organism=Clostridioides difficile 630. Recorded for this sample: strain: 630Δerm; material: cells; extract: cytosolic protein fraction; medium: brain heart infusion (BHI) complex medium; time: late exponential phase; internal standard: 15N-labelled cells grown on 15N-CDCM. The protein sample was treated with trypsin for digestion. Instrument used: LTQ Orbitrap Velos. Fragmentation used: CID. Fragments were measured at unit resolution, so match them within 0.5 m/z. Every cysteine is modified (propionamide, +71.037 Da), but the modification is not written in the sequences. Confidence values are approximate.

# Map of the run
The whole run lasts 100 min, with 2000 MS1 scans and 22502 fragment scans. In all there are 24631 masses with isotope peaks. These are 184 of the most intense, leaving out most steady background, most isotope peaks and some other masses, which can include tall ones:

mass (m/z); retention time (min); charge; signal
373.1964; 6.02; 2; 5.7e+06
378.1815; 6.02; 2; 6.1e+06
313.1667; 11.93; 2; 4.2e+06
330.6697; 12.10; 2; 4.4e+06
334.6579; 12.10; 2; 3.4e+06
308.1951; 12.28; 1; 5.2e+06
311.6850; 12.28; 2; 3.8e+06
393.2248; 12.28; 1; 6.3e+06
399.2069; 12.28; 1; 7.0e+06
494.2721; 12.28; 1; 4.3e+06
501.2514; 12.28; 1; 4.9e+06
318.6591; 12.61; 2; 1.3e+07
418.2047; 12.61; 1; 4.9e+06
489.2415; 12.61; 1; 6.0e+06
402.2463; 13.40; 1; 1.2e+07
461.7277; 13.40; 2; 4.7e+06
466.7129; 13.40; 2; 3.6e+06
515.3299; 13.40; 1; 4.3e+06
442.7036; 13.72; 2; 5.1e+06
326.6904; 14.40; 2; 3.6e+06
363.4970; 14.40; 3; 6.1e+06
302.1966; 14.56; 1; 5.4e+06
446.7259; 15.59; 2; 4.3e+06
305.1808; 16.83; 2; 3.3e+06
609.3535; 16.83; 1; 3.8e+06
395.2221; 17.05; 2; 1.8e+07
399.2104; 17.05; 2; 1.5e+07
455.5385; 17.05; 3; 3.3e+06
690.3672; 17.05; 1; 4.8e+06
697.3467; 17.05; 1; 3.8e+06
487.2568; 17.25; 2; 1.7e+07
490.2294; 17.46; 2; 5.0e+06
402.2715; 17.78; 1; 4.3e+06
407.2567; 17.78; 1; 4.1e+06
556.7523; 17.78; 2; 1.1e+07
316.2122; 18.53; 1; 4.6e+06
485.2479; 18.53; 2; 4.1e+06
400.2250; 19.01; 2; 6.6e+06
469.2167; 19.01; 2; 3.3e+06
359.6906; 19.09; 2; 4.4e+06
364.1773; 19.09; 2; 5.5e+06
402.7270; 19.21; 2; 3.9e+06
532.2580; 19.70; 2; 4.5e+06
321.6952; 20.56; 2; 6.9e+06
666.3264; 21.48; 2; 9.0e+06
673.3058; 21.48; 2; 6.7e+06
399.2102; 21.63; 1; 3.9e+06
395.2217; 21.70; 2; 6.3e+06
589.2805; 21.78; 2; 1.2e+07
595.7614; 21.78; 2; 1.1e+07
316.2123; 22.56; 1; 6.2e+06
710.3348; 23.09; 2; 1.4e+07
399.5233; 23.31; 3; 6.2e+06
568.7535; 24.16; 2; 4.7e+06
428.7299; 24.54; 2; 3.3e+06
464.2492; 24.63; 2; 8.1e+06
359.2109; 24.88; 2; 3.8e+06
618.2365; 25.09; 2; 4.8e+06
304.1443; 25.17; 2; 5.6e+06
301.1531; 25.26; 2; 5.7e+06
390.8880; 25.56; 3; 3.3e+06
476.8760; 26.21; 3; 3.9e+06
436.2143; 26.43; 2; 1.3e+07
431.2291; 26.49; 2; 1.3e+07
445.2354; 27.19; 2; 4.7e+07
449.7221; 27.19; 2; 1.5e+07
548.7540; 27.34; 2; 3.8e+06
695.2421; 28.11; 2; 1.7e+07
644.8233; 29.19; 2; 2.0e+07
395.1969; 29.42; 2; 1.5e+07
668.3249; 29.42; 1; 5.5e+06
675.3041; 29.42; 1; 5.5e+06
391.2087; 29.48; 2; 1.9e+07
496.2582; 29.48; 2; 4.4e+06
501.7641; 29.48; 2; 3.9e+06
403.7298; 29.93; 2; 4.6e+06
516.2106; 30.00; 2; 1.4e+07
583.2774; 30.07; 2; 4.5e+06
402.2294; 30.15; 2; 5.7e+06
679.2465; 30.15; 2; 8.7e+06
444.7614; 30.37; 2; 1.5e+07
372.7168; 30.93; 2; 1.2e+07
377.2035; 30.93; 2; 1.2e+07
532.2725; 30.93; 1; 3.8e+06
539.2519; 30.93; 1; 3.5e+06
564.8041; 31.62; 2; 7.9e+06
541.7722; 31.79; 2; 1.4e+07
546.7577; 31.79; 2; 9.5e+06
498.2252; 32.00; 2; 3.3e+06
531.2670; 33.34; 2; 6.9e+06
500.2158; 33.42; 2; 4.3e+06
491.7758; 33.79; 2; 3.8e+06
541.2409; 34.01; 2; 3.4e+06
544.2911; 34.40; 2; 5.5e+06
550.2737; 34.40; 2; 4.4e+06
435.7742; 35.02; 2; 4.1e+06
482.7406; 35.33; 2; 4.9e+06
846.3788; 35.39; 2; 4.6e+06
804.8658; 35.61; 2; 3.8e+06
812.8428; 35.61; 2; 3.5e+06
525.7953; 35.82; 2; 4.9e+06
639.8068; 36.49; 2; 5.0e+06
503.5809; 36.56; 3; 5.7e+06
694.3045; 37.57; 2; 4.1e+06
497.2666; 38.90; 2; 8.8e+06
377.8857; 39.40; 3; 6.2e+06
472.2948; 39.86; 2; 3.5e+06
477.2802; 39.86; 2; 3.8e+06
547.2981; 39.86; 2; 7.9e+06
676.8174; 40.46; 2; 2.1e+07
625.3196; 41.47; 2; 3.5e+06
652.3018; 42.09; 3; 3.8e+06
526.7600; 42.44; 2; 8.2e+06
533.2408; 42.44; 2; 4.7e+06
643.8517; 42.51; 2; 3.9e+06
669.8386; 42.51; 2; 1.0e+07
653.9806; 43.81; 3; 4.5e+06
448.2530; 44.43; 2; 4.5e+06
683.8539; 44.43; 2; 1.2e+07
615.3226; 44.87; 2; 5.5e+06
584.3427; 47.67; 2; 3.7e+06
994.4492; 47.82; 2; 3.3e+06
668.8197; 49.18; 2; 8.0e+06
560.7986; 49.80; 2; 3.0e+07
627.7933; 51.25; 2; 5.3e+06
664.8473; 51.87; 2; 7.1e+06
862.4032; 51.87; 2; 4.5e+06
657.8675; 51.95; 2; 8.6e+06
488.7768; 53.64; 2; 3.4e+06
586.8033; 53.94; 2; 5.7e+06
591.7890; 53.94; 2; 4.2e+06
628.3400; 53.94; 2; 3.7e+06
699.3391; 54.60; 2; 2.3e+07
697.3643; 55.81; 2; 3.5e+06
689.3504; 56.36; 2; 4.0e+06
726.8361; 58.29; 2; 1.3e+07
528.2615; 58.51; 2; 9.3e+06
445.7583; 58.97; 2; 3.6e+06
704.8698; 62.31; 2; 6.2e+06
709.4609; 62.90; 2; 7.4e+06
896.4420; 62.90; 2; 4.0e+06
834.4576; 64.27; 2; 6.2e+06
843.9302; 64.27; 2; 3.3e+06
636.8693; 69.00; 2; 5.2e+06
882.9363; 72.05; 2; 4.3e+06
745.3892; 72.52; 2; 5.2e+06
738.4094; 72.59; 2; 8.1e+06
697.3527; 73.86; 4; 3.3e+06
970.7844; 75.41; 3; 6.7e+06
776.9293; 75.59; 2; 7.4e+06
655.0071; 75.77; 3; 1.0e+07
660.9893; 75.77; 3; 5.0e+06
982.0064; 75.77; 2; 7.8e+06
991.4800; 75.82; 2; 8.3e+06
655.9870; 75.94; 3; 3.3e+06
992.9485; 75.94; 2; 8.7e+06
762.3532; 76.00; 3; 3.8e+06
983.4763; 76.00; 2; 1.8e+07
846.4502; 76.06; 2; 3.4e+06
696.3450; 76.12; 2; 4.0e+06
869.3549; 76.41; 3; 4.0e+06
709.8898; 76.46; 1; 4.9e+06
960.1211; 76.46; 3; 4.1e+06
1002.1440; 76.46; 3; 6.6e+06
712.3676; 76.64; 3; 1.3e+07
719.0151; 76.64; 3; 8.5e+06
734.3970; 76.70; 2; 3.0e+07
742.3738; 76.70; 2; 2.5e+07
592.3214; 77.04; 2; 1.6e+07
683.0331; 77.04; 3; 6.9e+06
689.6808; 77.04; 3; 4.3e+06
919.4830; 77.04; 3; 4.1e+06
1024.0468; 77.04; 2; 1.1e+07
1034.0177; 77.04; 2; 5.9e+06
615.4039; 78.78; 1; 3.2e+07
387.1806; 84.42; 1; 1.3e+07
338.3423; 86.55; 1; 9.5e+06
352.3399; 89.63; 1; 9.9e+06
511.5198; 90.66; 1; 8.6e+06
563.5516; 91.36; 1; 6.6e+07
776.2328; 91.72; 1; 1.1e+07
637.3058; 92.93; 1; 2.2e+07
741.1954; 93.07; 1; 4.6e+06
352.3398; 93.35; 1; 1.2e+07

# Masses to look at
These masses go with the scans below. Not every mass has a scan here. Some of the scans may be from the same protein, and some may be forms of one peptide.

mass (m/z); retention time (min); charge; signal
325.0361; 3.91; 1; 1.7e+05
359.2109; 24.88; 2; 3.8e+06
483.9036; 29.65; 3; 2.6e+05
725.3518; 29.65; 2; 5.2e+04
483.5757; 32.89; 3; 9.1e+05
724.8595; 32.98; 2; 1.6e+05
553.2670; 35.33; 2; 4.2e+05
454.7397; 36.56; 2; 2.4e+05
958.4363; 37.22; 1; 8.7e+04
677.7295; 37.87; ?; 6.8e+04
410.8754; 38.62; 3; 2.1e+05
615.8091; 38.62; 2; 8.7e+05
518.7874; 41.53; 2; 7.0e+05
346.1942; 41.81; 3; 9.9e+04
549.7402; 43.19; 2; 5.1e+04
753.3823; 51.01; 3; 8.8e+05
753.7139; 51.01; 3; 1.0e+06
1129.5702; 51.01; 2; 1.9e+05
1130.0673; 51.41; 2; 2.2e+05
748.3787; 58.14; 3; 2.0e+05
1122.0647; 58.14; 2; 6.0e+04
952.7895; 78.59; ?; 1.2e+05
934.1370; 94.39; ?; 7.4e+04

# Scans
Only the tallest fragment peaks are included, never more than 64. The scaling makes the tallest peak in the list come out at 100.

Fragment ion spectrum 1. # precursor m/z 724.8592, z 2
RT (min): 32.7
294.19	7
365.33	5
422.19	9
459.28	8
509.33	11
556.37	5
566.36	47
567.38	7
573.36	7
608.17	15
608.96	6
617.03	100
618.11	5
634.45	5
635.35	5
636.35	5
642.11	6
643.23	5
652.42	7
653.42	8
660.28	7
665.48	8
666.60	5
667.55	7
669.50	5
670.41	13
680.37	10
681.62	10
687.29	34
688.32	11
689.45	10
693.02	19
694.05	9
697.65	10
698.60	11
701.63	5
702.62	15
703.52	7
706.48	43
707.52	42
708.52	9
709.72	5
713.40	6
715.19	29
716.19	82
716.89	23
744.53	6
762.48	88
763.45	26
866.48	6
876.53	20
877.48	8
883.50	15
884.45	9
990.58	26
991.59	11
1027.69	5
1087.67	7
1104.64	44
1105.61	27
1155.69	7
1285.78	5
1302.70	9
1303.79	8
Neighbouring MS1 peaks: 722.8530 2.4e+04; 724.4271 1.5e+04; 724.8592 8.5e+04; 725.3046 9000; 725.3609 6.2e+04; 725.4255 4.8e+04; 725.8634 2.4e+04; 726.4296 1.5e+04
Putative IDs:
  SEKNNNPVGSGAFK (confident)
From: ABC-type transport system, oligopeptide-family solute-binding protein (appA, Q183A6)
Labelled peaks:
y2	294.19
y3	365.33
y4	422.19
b4	459.28
y5	509.33
b5-17	556.37
y6	566.36
y6+i	567.38
b5	573.36
y12^2	617.03
y7	665.48
b6-18	669.50
b6-17	670.41
y13^2	681.62
b6	687.29
b6+i	688.32
p-18^2	716.19
y8-18	744.53
y8	762.48
y8+i	763.45
b8-17	866.48
y9	876.53
y9+i	877.48
b8	883.50
b8+i	884.45
y10	990.58
y10+i	991.59
b10	1027.69
y11-17	1087.67
y11	1104.64
y11+i	1105.61
b12	1155.69
b13-17	1285.78
b13	1302.70
b13+i	1303.79

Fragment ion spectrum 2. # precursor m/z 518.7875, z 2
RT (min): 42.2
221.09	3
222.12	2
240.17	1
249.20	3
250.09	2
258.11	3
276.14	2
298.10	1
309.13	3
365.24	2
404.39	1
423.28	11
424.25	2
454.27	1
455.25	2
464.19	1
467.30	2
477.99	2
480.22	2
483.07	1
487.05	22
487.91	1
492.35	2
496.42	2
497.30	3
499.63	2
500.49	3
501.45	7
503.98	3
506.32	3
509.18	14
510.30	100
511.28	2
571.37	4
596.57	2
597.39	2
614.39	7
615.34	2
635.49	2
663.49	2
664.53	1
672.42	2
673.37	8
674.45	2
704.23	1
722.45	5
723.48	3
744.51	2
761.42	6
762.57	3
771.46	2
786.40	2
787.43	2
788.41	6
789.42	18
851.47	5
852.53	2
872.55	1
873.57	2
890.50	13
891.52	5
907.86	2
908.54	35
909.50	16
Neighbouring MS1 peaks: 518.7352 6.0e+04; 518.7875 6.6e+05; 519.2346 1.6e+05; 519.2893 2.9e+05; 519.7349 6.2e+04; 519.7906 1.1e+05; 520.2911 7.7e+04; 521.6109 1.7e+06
Putative IDs:
  KGESIVFEK (confident)
From: ABC-type transport system, oligopeptide-family solute-binding protein (appA, Q183A6)
Labelled peaks:
y2	276.14
y3	423.28
y3+i	424.25
b5-18	497.30
b6-17	597.39
b6	614.39
b6+i	615.34
y6	722.45
y6+i	723.48
b7	761.42
b7+i	762.57
y7	851.47
y7+i	852.53
b8	890.50
y8	908.54
y8+i	909.50

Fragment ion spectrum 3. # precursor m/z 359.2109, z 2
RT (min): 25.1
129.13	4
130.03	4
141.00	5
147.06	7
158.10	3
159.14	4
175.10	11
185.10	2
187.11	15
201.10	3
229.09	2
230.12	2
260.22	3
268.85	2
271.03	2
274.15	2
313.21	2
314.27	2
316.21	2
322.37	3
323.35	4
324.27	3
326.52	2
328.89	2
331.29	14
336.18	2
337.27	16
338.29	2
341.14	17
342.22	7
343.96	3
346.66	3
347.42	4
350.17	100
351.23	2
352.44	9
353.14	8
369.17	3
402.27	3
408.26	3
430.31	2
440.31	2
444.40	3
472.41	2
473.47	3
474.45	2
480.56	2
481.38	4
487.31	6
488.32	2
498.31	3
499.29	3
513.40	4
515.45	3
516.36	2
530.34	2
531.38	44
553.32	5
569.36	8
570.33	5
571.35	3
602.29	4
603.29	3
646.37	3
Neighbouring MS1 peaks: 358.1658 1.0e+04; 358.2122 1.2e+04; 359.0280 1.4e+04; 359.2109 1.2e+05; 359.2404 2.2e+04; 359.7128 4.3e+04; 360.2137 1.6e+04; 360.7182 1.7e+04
Putative IDs:
  ADSIALK (confident)
From: ABC-type transport system, oligopeptide-family solute-binding protein (appA, Q183A6)
Labelled peaks:
y1	147.06
a2	159.14
b2	187.11
y2	260.22
b3	274.15
y3-18	313.21
y3	331.29
p-18^2	350.17
b4-18	369.17
y4	444.40
y5-18	513.40
y5	531.38
b6-18	553.32
y6	646.37

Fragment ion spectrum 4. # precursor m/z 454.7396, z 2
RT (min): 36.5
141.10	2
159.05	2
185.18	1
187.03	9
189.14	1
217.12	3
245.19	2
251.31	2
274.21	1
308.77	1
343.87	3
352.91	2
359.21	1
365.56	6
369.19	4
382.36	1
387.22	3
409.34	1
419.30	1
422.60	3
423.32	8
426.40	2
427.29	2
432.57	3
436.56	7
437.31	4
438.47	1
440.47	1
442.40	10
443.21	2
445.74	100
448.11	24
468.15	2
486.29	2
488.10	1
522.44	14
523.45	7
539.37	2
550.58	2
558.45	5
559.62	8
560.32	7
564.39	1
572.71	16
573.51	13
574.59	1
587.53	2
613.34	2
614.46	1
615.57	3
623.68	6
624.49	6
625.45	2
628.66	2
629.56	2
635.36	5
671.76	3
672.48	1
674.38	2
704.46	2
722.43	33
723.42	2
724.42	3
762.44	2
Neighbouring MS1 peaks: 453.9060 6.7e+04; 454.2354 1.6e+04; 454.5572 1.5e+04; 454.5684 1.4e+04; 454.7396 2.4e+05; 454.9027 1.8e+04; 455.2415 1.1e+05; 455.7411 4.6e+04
Against scan 2, the neutral mass is about 128.10 Da lighter. Shared peaks include scan 2's y3 and y6. Moved by the same mass: scan 2's b8 to 762.44 (b7 here).
Putative IDs:
  GESIVFEK (confident)
From: ABC-type transport system, oligopeptide-family solute-binding protein (appA, Q183A6)
Labelled peaks:
b2	187.03
b4-18	369.19
b4	387.22
y3	423.32
p-18^2	445.74
b5-18	468.15
y4	522.44
y4+i	523.45
y5	635.36
y6-18	704.46
y6	722.43
y6+i	723.42
b7	762.44

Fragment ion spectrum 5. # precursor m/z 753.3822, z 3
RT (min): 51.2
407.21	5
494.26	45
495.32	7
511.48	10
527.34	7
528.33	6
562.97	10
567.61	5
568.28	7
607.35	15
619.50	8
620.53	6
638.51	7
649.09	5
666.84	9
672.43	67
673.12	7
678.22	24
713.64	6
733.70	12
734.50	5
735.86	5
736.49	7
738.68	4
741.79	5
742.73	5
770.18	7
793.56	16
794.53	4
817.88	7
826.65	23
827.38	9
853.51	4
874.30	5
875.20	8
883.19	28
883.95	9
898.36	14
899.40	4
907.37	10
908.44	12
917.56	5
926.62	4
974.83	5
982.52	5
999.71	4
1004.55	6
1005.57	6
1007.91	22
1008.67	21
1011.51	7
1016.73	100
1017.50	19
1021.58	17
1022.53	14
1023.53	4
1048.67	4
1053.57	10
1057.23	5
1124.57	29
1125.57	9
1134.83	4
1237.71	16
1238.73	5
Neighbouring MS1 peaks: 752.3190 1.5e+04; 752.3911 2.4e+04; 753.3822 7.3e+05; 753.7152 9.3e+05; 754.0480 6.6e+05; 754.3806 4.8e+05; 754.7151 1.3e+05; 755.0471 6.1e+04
Putative IDs:
  IIPNEASQEAALNNGEISLM[Oxidation]K (confident)
From: ABC-type transport system, oligopeptide-family solute-binding protein (appA, Q183A6)
Labelled peaks:
y3	407.21
y4	494.26
y4+i	495.32
y9^2	511.48
b10^2	527.34
b11^2	562.97
y5	607.35
b12^2	619.50
b6	638.51
b14^2	733.70
y6	736.49
y7	793.56
y7+i	794.53
b16^2	826.65
b8	853.51
b17^2	883.19
y8	907.37
b18^2	926.62
b9	982.52
y9-17	1004.55
y19^2	1016.73
y9	1021.58
b10	1053.57
b11	1124.57
b11+i	1125.57
b12	1237.71
b12+i	1238.73

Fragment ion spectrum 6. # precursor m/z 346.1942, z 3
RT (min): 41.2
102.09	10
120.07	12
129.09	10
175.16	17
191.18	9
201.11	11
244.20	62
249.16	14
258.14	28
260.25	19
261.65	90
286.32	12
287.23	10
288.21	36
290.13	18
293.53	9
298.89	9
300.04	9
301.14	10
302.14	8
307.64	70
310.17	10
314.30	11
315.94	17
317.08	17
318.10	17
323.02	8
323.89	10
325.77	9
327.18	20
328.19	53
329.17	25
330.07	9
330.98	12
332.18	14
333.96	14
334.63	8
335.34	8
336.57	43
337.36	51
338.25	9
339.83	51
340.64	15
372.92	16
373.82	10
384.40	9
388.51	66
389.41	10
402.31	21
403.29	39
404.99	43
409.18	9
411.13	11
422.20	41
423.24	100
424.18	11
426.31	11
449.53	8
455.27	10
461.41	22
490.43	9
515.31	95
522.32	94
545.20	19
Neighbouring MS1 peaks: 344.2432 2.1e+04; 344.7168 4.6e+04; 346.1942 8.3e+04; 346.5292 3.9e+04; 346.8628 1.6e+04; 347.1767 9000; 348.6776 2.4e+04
Against scan 4, the neutral mass is about 128.10 Da heavier. Recurring here: scan 4's y3 and y4. Moved by the same mass: that scan's b4 to 515.31 (b5 here).
Putative IDs:
  KGESIVFEK (leaning)
From: ABC-type transport system, oligopeptide-family solute-binding protein (appA, Q183A6), if the peptide is right
Labelled peaks:
imm(F)	120.07
b5^2 or y2-18	258.14
y4^2	261.65
b6^2	307.64
b4	402.31
y3	423.24
y3+i	424.18
y7^2	426.31
b5	515.31
y4	522.32

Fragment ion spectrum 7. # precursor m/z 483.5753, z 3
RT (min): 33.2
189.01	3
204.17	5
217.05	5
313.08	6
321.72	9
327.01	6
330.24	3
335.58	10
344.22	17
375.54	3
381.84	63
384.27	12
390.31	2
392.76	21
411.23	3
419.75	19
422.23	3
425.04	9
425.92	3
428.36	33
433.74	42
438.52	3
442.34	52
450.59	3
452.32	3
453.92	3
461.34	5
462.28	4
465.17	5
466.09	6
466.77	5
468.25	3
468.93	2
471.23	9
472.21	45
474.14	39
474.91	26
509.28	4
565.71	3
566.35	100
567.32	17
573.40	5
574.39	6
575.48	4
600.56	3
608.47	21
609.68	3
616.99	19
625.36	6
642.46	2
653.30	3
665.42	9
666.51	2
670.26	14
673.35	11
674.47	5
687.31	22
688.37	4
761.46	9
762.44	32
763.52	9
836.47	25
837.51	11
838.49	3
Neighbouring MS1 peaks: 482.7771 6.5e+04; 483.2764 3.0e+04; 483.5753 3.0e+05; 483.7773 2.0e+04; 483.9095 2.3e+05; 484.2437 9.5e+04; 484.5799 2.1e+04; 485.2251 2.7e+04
Same neutral mass as scan 1, in a different charge state. Shared peaks include scan 1's b5, b6, y4, y5, y6, y7, y8 and y12^2.
Putative IDs:
  SEKNNNPVGSGAFK (confident)
From: ABC-type transport system, oligopeptide-family solute-binding protein (appA, Q183A6)
Labelled peaks:
a2	189.01
b2	217.05
b6^2	344.22
y8^2	381.84
b7^2	392.76
y4	422.23
b8^2	442.34
b9^2	471.23
y5	509.28
y6	566.35
y6+i	567.32
b5	573.40
y12^2	616.99
y7	665.42
y7+i	666.51
b6-17	670.26
b6	687.31
b6+i	688.37
y8	762.44
y8+i	763.52

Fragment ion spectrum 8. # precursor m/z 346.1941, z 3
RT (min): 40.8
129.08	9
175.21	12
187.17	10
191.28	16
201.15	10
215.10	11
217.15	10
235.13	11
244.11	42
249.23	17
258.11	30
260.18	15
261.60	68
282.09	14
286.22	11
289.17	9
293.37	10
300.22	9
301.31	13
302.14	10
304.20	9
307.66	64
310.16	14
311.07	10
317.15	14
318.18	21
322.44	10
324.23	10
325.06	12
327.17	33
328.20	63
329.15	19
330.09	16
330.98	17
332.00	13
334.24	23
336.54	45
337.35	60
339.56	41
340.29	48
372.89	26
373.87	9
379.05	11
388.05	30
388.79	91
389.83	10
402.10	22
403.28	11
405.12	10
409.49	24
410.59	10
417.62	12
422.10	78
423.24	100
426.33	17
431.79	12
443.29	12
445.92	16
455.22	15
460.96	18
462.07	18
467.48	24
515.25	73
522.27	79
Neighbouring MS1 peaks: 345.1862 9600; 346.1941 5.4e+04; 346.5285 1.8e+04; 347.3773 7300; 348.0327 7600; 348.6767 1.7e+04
Relative to scan 4, this peptide measures about 128.10 Da heavier. Shared peaks include scan 4's y3 and y4. Moved by the same mass: scan 4's b4 to 515.25 (b5 here).
Putative IDs:
  KGESIVFEK (confident)
From: ABC-type transport system, oligopeptide-family solute-binding protein (appA, Q183A6)
Labelled peaks:
b5^2 or y2-18	258.11
y4^2	261.60
b6^2	307.66
y5^2	318.18
p-18^3	340.29
b4	402.10
y3	423.24
y7^2	426.33
b8^2 or y8-18^2	445.92
b5	515.25
y4	522.27

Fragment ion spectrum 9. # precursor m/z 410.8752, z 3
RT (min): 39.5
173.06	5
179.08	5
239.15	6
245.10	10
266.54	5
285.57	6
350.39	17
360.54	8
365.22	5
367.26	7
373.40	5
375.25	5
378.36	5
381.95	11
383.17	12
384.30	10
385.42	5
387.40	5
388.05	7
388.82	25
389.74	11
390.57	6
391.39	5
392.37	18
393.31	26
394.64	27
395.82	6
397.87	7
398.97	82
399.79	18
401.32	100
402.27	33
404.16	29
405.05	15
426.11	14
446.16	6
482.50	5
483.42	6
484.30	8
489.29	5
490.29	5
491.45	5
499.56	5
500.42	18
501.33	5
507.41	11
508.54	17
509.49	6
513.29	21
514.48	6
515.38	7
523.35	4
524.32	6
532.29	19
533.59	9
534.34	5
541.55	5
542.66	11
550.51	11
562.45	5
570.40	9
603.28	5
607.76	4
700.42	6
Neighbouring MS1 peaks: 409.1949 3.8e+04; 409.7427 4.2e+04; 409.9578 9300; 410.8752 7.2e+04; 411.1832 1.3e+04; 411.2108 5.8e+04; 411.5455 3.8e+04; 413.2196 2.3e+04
Putative IDs:
  HVFEGESNIAK (confident)
From: ABC-type transport system, oligopeptide-family solute-binding protein (appA, Q183A6)
Labelled peaks:
b6^2	350.39
b9^2	507.41
b4	513.29
b4+i	514.48
y5	532.29
b10^2	542.66
b5	570.40

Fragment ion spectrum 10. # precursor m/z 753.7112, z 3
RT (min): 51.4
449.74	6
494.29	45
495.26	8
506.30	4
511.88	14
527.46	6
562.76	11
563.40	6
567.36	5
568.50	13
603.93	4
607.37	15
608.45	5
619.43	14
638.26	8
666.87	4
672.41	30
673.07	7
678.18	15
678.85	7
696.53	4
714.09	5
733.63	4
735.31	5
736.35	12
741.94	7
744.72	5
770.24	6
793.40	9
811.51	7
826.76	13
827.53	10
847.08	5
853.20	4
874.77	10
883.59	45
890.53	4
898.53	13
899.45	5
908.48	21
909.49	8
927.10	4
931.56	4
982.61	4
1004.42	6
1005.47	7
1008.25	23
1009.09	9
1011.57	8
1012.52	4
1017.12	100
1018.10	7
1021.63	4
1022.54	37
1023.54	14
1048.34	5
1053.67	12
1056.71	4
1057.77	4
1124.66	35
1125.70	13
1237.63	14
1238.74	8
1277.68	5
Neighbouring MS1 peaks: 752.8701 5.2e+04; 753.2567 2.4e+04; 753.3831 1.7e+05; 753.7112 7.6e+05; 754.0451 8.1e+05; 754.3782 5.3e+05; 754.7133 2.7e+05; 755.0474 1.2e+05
Relative to scan 5, the neutral mass is about 0.99 Da heavier. Shared peaks include scan 5's b17^2, b18^2, y4, y5, y6, y7, y9^2 and y19^2.
Putative IDs:
  IIPNEASQEAALNN[Deamidated]GEISLM[Oxidation]K (confident)
From: ABC-type transport system, oligopeptide-family solute-binding protein (appA, Q183A6)
Labelled peaks:
y4	494.29
y4+i	495.26
y9^2	511.88
b10^2	527.46
b11^2	562.76
b5	567.36
y10^2	568.50
y11^2	603.93
y5	607.37
y5+i	608.45
b12^2	619.43
y6	736.35
y7	793.40
y15^2	811.51
b16^2	826.76
y16^2	847.08
b17^2	883.59
y8-18	890.53
y8	908.48
y8+i	909.49
b18^2	927.10
b9	982.61
y9-17	1005.47
y19-18^2	1008.25
y19^2	1017.12
y9	1022.54
y9+i	1023.54
b10	1053.67
b11	1124.66
b11+i	1125.70
b12	1237.63
b12+i	1238.74
y12	1277.68

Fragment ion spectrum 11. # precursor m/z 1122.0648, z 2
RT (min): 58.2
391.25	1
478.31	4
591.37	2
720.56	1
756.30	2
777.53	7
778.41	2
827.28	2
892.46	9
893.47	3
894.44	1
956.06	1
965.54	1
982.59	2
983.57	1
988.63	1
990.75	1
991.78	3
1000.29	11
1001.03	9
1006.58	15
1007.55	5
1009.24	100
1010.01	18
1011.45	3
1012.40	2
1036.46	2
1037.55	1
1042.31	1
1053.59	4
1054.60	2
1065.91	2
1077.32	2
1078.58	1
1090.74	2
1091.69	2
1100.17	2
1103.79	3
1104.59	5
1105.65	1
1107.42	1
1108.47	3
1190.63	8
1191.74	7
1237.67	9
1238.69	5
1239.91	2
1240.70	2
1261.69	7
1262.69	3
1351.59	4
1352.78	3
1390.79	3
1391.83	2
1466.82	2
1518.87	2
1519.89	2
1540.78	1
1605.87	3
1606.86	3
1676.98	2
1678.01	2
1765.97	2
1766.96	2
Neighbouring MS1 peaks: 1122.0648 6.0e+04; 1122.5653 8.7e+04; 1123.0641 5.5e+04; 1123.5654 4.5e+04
Compared with scan 10, the neutral mass is about 16.00 Da lighter. The peaks in common include scan 10's b9, b10 and b12. Moved by the same mass: that scan's y4 to 478.31, y5 to 591.37, y7 to 777.53, y8 to 892.46, y9 to 1006.58.
Putative IDs:
  IIPNEASQEAALNN[Deamidated]GEISLMK (fairly confident)
From: ABC-type transport system, oligopeptide-family solute-binding protein (appA, Q183A6)
Labelled peaks:
y3	391.25
y4	478.31
y5	591.37
y7	777.53
y7+i	778.41
y8	892.46
y8+i	893.47
b9-17	965.54
b9	982.59
b9+i	983.57
y19-18^2	1000.29
y9	1006.58
y9+i	1007.55
y19^2	1009.24
b10	1053.59
b10+i	1054.60
y11	1190.63
y11+i	1191.74
b12	1237.67
b12+i	1238.69
y12	1261.69
y12+i	1262.69
b13	1351.59
b13+i	1352.78
y13	1390.79
y13+i	1391.83
y15	1605.87
y15+i	1606.86
b17	1765.97
b17+i	1766.96

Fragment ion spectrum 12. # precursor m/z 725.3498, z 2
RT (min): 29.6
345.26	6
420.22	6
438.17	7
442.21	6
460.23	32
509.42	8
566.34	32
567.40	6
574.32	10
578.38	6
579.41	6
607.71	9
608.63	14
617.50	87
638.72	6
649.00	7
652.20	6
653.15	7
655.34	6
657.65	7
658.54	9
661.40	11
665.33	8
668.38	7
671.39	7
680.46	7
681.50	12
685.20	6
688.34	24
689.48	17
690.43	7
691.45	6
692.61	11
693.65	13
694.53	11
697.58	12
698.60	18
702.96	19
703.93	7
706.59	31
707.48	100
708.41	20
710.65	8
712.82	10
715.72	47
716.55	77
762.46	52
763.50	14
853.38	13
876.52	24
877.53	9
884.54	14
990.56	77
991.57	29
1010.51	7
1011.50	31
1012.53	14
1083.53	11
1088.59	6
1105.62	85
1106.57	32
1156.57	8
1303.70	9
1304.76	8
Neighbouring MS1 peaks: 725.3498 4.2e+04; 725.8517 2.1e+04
Against scan 7, the neutral mass is about 0.98 Da heavier. Shared peaks include that scan's y5, y6, y7 and y8.
Putative IDs:
  SEKN[Deamidated]NNPVGSGAFK (fairly confident)
  SEKNN[Deamidated]NPVGSGAFK (doubtful)
From: ABC-type transport system, oligopeptide-family solute-binding protein (appA, Q183A6)
Labelled peaks for the leading candidate:
b3	345.26
b4-18	442.21
b4	460.23
y5	509.42
y6	566.34
y6+i	567.40
b5	574.32
y12^2	617.50
y7	665.33
b6-17	671.39
b6	688.34
p-18^2	716.55
y8	762.46
y8+i	763.50
y9	876.52
y9+i	877.53
b8	884.54
y10	990.56
y10+i	991.57
b10-18	1010.51
b10-17	1011.50
b10-17+i	1012.53
y11-17	1088.59
y11	1105.62
y11+i	1106.57
b12	1156.57
b13	1303.70
b13+i	1304.76

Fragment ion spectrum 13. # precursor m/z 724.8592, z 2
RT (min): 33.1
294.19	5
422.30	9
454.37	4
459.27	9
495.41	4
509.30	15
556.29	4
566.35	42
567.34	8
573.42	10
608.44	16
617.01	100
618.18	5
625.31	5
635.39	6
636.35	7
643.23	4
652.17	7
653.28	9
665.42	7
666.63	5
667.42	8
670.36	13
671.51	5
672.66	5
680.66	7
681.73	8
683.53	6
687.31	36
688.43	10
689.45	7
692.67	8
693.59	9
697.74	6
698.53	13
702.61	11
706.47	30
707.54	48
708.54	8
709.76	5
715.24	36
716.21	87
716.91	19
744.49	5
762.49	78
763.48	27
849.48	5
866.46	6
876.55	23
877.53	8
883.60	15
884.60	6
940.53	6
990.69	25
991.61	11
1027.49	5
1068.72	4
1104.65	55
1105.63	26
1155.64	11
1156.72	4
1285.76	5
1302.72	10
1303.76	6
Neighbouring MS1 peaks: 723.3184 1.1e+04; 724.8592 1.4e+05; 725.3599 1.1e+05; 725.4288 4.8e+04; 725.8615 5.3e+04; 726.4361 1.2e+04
Same precursor as scan 1 and at about the same time. Recurring here: that scan's y6, y7, y8, y9, y10, y11, y12^2 and y13^2.
Putative IDs:
  SEKNNNPVGSGAFK (confident)
From: ABC-type transport system, oligopeptide-family solute-binding protein (appA, Q183A6)
Labelled peaks:
y2	294.19
y4	422.30
b4	459.27
y5	509.30
b5-17	556.29
y6	566.35
y6+i	567.34
b5	573.42
y12^2	617.01
y7	665.42
b6-17	670.36
b6-17+i	671.51
y13^2	681.73
b6	687.31
b6+i	688.43
p-18^2	716.21
y8-18	744.49
y8	762.49
y8+i	763.48
b8-17	866.46
y9	876.55
y9+i	877.53
b8	883.60
b8+i	884.60
b9	940.53
y10	990.69
y10+i	991.61
b10	1027.49
y11	1104.65
y11+i	1105.63
b12	1155.64
b12+i	1156.72
b13-17	1285.76
b13	1302.72
b13+i	1303.76

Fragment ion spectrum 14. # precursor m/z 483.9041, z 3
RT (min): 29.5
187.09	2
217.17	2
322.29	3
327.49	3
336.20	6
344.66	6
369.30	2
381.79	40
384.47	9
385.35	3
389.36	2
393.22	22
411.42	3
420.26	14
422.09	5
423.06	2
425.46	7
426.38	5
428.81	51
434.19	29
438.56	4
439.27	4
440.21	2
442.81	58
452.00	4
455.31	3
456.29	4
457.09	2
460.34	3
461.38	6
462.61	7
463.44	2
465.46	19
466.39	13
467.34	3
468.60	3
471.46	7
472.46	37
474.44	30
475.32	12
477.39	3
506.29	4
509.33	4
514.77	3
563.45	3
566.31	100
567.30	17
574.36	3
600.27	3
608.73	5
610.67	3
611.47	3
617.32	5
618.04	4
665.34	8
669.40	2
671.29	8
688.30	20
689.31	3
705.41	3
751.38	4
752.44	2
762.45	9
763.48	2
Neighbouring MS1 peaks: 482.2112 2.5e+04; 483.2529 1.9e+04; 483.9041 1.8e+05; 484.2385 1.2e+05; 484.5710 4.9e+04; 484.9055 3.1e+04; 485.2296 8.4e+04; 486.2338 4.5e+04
Same neutral mass as scan 12, at another charge and at about the same time. Shared peaks include scan 12's b4, b5, b6, y5, y6, y7 and y8.
Putative IDs:
  SEKN[Deamidated]NNPVGSGAFK (leaning)
  SEKNN[Deamidated]NPVGSGAFK (doubtful)
  SEKNNN[Deamidated]PVGSGAFK (doubtful)
From: ABC-type transport system, oligopeptide-family solute-binding protein (appA, Q183A6)
Labelled peaks for the leading candidate:
b2	217.17
y8^2	381.79
b7-18^2	384.47
b7^2	393.22
b8-17^2 or b8-18^2	434.19
b8^2	442.81
b4	460.34
y5	509.33
y6	566.31
y6+i	567.30
b5	574.36
y7	665.34
b6	688.30
b6+i	689.31
y8	762.45
y8+i	763.48

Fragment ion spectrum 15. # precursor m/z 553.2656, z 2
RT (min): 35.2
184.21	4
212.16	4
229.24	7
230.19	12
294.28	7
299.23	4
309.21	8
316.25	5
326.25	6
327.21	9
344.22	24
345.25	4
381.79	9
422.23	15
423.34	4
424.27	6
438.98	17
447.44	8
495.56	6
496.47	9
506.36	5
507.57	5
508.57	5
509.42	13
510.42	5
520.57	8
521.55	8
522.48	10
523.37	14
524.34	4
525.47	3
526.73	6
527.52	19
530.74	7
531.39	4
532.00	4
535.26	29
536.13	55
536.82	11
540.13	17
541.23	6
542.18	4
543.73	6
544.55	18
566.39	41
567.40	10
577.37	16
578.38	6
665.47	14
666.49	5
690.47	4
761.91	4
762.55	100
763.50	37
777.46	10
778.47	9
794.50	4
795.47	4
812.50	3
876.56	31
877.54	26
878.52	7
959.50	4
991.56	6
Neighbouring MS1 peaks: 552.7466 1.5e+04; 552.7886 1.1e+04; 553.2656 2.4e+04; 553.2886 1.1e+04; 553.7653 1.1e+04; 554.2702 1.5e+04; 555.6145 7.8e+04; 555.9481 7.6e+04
Compared with scan 12, this peptide measures about 344.17 Da lighter. The peaks in common include scan 12's y5, y6, y7 and y8. Moved by the same mass: that scan's b6 to 344.22 (b3 here), b12 to 812.50 (b9 here), b13 to 959.50 (b10 here).
Putative IDs:
  NNN[Deamidated]PVGSGAFK (tentative)
  NN[Deamidated]NPVGSGAFK (doubtful)
  N[Deamidated]NNPVGSGAFK (doubtful)
From: ABC-type transport system, oligopeptide-family solute-binding protein (appA, Q183A6)
Labelled peaks for the leading candidate:
b2-17	212.16
b2	229.24
y2	294.28
a3	316.25
b3-18	326.25
b3-17	327.21
b3	344.22
y8^2	381.79
y4	422.23
b4-17	424.27
y10^2	496.47
y5	509.42
y5+i	510.42
b5-17	523.37
b5-17+i	524.34
p-18^2	544.55
y6	566.39
y6+i	567.40
y7	665.47
y8	762.55
y8+i	763.50
b9-18	794.50
b9	812.50
y9	877.54
y9+i	878.52
b10	959.50
y10	991.56

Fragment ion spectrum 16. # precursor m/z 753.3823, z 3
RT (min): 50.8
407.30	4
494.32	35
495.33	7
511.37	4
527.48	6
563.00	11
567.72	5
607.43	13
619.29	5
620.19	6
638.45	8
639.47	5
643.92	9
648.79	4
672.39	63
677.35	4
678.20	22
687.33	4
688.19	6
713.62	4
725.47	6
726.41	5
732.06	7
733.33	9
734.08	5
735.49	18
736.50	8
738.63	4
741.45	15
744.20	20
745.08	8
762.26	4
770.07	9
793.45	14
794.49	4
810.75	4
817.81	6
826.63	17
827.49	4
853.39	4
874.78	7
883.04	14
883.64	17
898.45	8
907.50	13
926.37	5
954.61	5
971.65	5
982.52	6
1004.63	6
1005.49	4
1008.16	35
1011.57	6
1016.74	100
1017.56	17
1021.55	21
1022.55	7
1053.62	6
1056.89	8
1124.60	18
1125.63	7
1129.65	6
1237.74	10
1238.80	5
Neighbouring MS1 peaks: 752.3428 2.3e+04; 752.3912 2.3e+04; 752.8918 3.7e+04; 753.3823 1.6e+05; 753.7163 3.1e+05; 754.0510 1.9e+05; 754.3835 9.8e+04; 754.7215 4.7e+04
The same precursor as scan 5 and at about the same time. Recurring here: scan 5's b17^2, y3, y4, y5, y7, y8, y9 and y19^2.
Putative IDs:
  IIPNEASQEAALNNGEISLM[Oxidation]K (confident)
From: ABC-type transport system, oligopeptide-family solute-binding protein (appA, Q183A6)
Labelled peaks:
y3	407.30
y4	494.32
y4+i	495.33
b10^2	527.48
b11^2	563.00
y5	607.43
b6	638.45
b7	725.47
b14^2	733.33
y7	793.45
y7+i	794.49
b16^2	826.63
b17^2	883.04
y8	907.50
b9	982.52
y19^2	1016.74
y9	1021.55
y9+i	1022.55
b10	1053.62
b11	1124.60
b11+i	1125.63
b12	1237.74
b12+i	1238.80

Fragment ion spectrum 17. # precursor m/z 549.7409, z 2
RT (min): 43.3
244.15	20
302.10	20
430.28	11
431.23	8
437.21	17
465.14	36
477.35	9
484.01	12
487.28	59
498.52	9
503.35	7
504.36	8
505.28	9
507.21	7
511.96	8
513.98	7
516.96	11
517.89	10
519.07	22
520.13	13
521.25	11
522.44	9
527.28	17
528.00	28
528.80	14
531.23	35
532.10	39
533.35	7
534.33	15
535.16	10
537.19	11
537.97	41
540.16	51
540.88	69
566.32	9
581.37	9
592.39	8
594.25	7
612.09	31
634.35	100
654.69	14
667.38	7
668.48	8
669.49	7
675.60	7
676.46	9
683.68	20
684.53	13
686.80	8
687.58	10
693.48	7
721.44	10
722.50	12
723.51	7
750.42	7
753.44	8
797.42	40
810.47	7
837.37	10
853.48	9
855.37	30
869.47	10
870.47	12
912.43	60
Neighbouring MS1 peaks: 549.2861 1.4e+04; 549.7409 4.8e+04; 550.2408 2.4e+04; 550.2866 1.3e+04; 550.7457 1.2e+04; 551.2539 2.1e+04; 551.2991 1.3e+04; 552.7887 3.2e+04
Putative IDs:
  N[Deamidated]ADYFGGEPK (confident)
From: ABC-type transport system, oligopeptide-family solute-binding protein (appA, Q183A6)
Labelled peaks:
y2	244.15
b3	302.10
y4	430.28
a4	437.21
b4	465.14
y5	487.28
p-18^2	540.88
b5-18	594.25
y6	634.35
y7	797.42
b8-18	837.37
b8	855.37
y8	912.43

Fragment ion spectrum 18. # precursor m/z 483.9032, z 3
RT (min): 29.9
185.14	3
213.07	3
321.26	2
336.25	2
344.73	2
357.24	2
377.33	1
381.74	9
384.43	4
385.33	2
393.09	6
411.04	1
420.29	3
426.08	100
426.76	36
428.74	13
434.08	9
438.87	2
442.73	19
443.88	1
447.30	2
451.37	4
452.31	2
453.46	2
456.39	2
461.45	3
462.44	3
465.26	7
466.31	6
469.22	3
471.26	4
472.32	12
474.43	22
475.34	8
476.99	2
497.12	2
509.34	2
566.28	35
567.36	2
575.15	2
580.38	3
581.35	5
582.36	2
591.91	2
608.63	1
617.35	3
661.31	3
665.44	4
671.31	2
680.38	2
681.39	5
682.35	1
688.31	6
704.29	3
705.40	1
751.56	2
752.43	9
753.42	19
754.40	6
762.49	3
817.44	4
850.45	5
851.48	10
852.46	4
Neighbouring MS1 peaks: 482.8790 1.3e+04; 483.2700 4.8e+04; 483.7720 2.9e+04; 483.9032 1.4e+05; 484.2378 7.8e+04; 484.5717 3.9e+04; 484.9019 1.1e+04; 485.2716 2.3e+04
Putative IDs:
  SEKN[Deamidated]NNPVGSGAFK (tentative)
  SEKNN[Deamidated]NPVGSGAFK (doubtful)
  SEKNNN[Deamidated]PVGSGAFK (doubtful)
From: ABC-type transport system, oligopeptide-family solute-binding protein (appA, Q183A6)
Labelled peaks for the leading candidate:
y8^2	381.74
b8-18^2 or b8-17^2	434.08
b8^2	442.73
b9^2	471.26
y6	566.28
y6+i	567.36
y12^2	617.35
y7	665.44
b6-17	671.31
b6	688.31
y8	762.49

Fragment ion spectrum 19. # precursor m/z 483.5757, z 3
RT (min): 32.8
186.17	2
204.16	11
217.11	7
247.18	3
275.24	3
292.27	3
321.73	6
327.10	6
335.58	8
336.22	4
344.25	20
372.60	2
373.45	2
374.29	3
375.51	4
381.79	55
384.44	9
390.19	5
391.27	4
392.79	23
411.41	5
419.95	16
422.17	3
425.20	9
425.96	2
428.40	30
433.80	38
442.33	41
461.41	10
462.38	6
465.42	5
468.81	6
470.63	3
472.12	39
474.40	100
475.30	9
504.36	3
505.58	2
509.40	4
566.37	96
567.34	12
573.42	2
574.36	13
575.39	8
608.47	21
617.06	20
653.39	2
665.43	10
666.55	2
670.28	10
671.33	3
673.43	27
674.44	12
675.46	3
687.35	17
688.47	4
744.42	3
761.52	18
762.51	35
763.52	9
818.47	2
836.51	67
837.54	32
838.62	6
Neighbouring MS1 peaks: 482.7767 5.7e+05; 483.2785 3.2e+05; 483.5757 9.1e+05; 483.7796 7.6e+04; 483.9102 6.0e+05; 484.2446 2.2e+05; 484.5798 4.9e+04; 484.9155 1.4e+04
Same precursor as scan 7 and at about the same time. The peaks in common include that scan's b8^2, y4, y5, y6, y7, y8, y8^2 and y12^2.
Putative IDs:
  SEKNNNPVGSGAFK (confident)
From: ABC-type transport system, oligopeptide-family solute-binding protein (appA, Q183A6)
Labelled peaks:
b2	217.11
b6^2	344.25
y8^2	381.79
b7^2	392.79
y4	422.17
b8^2	442.33
y5	509.40
y6	566.37
y6+i	567.34
b5	573.42
y12^2	617.06
y7	665.43
y7+i	666.55
b6-17	670.28
b6-17+i	671.33
b6	687.35
b6+i	688.47
y8	762.51
y8+i	763.52

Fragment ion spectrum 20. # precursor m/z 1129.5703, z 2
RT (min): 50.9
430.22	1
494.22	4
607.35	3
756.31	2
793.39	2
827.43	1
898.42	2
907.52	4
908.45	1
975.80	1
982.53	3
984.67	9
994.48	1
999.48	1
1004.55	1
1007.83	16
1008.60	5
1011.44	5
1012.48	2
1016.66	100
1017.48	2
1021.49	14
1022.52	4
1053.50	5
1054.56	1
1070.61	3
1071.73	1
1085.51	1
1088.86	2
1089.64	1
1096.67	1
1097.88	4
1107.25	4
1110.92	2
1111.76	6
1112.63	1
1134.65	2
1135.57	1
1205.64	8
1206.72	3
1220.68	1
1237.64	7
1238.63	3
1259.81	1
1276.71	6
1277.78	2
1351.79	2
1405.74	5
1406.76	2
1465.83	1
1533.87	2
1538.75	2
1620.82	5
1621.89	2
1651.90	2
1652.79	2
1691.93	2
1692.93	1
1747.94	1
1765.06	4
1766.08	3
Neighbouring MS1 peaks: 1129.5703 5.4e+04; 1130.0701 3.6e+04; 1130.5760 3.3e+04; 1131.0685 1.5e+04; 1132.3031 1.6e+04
Same neutral mass as scan 16, at another charge and at about the same time. The peaks in common include that scan's b10, b12, y4, y5, y7, y8, y9 and y19^2.
Putative IDs:
  IIPNEASQEAALNNGEISLM[Oxidation]K (confident)
From: ABC-type transport system, oligopeptide-family solute-binding protein (appA, Q183A6)
Labelled peaks:
y4	494.22
y5	607.35
y7	793.39
y8	907.52
y8+i	908.45
b9	982.53
y19-18^2	1007.83
y19^2	1016.66
y9	1021.49
y9+i	1022.52
b10	1053.50
b10+i	1054.56
y11	1205.64
y11+i	1206.72
b12	1237.64
b12+i	1238.63
y12	1276.71
y12+i	1277.78
b13	1351.79
y13	1405.74
y13+i	1406.76
y15	1620.82
y15+i	1621.89
b16	1651.90
b16+i	1652.79
b17	1765.06
b17+i	1766.08

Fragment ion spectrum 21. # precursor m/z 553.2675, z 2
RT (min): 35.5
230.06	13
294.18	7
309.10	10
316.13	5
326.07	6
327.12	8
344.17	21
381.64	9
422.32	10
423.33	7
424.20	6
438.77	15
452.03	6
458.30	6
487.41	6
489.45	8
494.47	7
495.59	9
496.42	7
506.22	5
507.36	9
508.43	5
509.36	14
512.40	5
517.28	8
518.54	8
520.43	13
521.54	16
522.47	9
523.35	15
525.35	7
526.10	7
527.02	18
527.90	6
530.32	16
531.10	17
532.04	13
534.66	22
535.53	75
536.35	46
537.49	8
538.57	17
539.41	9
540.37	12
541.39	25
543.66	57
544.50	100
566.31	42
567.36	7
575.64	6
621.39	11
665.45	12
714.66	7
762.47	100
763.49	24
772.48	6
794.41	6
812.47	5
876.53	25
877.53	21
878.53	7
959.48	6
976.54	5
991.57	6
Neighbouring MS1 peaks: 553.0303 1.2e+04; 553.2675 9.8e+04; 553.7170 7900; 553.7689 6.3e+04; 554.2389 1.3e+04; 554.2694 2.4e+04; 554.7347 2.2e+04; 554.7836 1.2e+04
Compared with scan 12, this peptide measures about 344.16 Da lighter. The peaks in common include that scan's y5, y6, y7, y8 and y9. Shifted by that mass: that scan's b5 to 230.06 (b2 here), b6 to 344.17 (b3 here), b8 to 540.37 (b5 here), b12 to 812.47 (b9 here), b13 to 959.48 (b10 here).
Putative IDs:
  NN[Deamidated]NPVGSGAFK (leaning)
  N[Deamidated]NNPVGSGAFK (doubtful)
From: ABC-type transport system, oligopeptide-family solute-binding protein (appA, Q183A6)
Labelled peaks for the leading candidate:
b2	230.06
y2	294.18
a3	316.13
b3-17	327.12
b3	344.17
y4	422.32
y9^2	438.77
y5	509.36
a5	512.40
b5-17	523.35
b5	540.37
p-18^2	544.50
y6	566.31
y6+i	567.36
y7	665.45
y8	762.47
y8+i	763.49
b9-18	794.41
b9	812.47
y9	876.53
b10	959.48
y10	991.57

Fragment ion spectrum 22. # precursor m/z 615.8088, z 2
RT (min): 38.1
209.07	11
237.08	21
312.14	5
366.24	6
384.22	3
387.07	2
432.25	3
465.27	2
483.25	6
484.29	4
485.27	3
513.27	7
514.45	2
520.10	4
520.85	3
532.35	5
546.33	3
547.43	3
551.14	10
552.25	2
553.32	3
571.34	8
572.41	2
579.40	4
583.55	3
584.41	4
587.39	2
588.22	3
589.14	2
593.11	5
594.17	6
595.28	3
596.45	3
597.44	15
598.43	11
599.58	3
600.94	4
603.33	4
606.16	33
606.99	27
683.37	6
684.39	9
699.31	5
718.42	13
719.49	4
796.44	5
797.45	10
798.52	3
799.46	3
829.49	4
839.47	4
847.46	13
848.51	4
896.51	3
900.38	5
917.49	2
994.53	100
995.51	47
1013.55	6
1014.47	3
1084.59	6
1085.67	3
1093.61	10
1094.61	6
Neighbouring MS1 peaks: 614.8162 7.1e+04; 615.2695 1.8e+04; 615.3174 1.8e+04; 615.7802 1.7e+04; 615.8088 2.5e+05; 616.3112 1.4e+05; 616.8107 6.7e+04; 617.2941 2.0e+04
Putative IDs:
  HVFEGESNIAK (confident)
From: ABC-type transport system, oligopeptide-family solute-binding protein (appA, Q183A6)
Labelled peaks:
a2	209.07
b2	237.08
b3-18	366.24
b3	384.22
b4	513.27
b4+i	514.45
y5	532.35
b6	699.31
y7	718.42
y7+i	719.49
y8-18	829.49
y8	847.46
y8+i	848.51
b8	900.38
y9	994.53
y9+i	995.51
b9	1013.55
b9+i	1014.47
b10	1084.59
b10+i	1085.67
y10	1093.61
y10+i	1094.61

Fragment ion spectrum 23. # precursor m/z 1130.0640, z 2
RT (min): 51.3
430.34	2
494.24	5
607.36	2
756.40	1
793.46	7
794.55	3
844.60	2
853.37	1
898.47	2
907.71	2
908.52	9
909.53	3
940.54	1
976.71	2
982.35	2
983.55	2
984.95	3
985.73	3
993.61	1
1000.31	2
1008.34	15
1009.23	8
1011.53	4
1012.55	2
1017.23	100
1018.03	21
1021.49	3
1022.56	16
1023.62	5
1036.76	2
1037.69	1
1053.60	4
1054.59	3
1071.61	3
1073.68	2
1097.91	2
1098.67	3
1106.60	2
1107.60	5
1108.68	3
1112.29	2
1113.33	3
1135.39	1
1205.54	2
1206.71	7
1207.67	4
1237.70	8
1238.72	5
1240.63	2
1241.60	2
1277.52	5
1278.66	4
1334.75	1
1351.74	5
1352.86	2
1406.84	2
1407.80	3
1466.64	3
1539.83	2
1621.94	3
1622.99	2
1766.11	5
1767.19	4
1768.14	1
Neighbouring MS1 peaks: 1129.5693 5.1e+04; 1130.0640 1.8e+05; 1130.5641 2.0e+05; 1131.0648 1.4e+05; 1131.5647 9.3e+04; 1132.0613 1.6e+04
The same neutral mass as scan 10, in a different charge state and at about the same time. Recurring here: that scan's b10, b12, y4, y7, y8, y9 and y19^2.
Putative IDs:
  IIPNEASQEAALNN[Deamidated]GEISLM[Oxidation]K (fairly confident)
From: ABC-type transport system, oligopeptide-family solute-binding protein (appA, Q183A6)
Labelled peaks:
y4	494.24
y7	793.46
y7+i	794.55
y8	908.52
y8+i	909.53
y19-18^2	1008.34
y19^2	1017.23
y9	1022.56
y9+i	1023.62
b10	1053.60
b10+i	1054.59
b11-18	1106.60
b11-17	1107.60
b11-17+i	1108.68
y11	1206.71
y11+i	1207.67
b12	1237.70
b12+i	1238.72
b13-17	1334.75
b13	1351.74
b13+i	1352.86
b14	1466.64
y15	1621.94
y15+i	1622.99
b17	1766.11
b17+i	1767.19

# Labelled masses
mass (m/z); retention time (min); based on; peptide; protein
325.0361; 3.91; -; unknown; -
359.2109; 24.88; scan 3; ADSIALK; appA
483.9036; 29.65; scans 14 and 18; SEKN[Deamidated]NNPVGSGAFK (site uncertain); appA
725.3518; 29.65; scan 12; SEKN[Deamidated]NNPVGSGAFK (site uncertain); appA
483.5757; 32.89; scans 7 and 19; SEKNNNPVGSGAFK; appA
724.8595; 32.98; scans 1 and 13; SEKNNNPVGSGAFK; appA
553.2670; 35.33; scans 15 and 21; NN[Deamidated]NPVGSGAFK (site uncertain); appA
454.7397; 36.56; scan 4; GESIVFEK; appA
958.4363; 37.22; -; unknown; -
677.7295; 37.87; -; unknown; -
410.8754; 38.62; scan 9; HVFEGESNIAK; appA
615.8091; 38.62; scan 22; HVFEGESNIAK; appA
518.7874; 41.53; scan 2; KGESIVFEK; appA
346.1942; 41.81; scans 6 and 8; KGESIVFEK; appA
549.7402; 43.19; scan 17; N[Deamidated]ADYFGGEPK; appA
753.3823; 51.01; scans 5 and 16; IIPNEASQEAALNNGEISLM[Oxidation]K; appA
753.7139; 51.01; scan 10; IIPNEASQEAALNN[Deamidated]GEISLM[Oxidation]K; appA
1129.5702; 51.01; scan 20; IIPNEASQEAALNNGEISLM[Oxidation]K; appA
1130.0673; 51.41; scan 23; IIPNEASQEAALNN[Deamidated]GEISLM[Oxidation]K; appA
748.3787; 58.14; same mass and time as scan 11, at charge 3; IIPNEASQEAALNN[Deamidated]GEISLMK; appA
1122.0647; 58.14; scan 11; IIPNEASQEAALNN[Deamidated]GEISLMK; appA
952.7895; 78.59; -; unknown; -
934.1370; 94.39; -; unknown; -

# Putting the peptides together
- Scans 1, 2, 3, 4, 5, 7, 8, 9, 10, 11, 12, 13, 14, 15, 16, 17, 18, 19, 20, 21, 22 and 23: 8 peptides of ABC-type transport system, oligopeptide-family solute-binding protein (appA, Q183A6). These scans cover residues 177-201 and 207-253 of its 519 residues. Scan 6 may belong here too.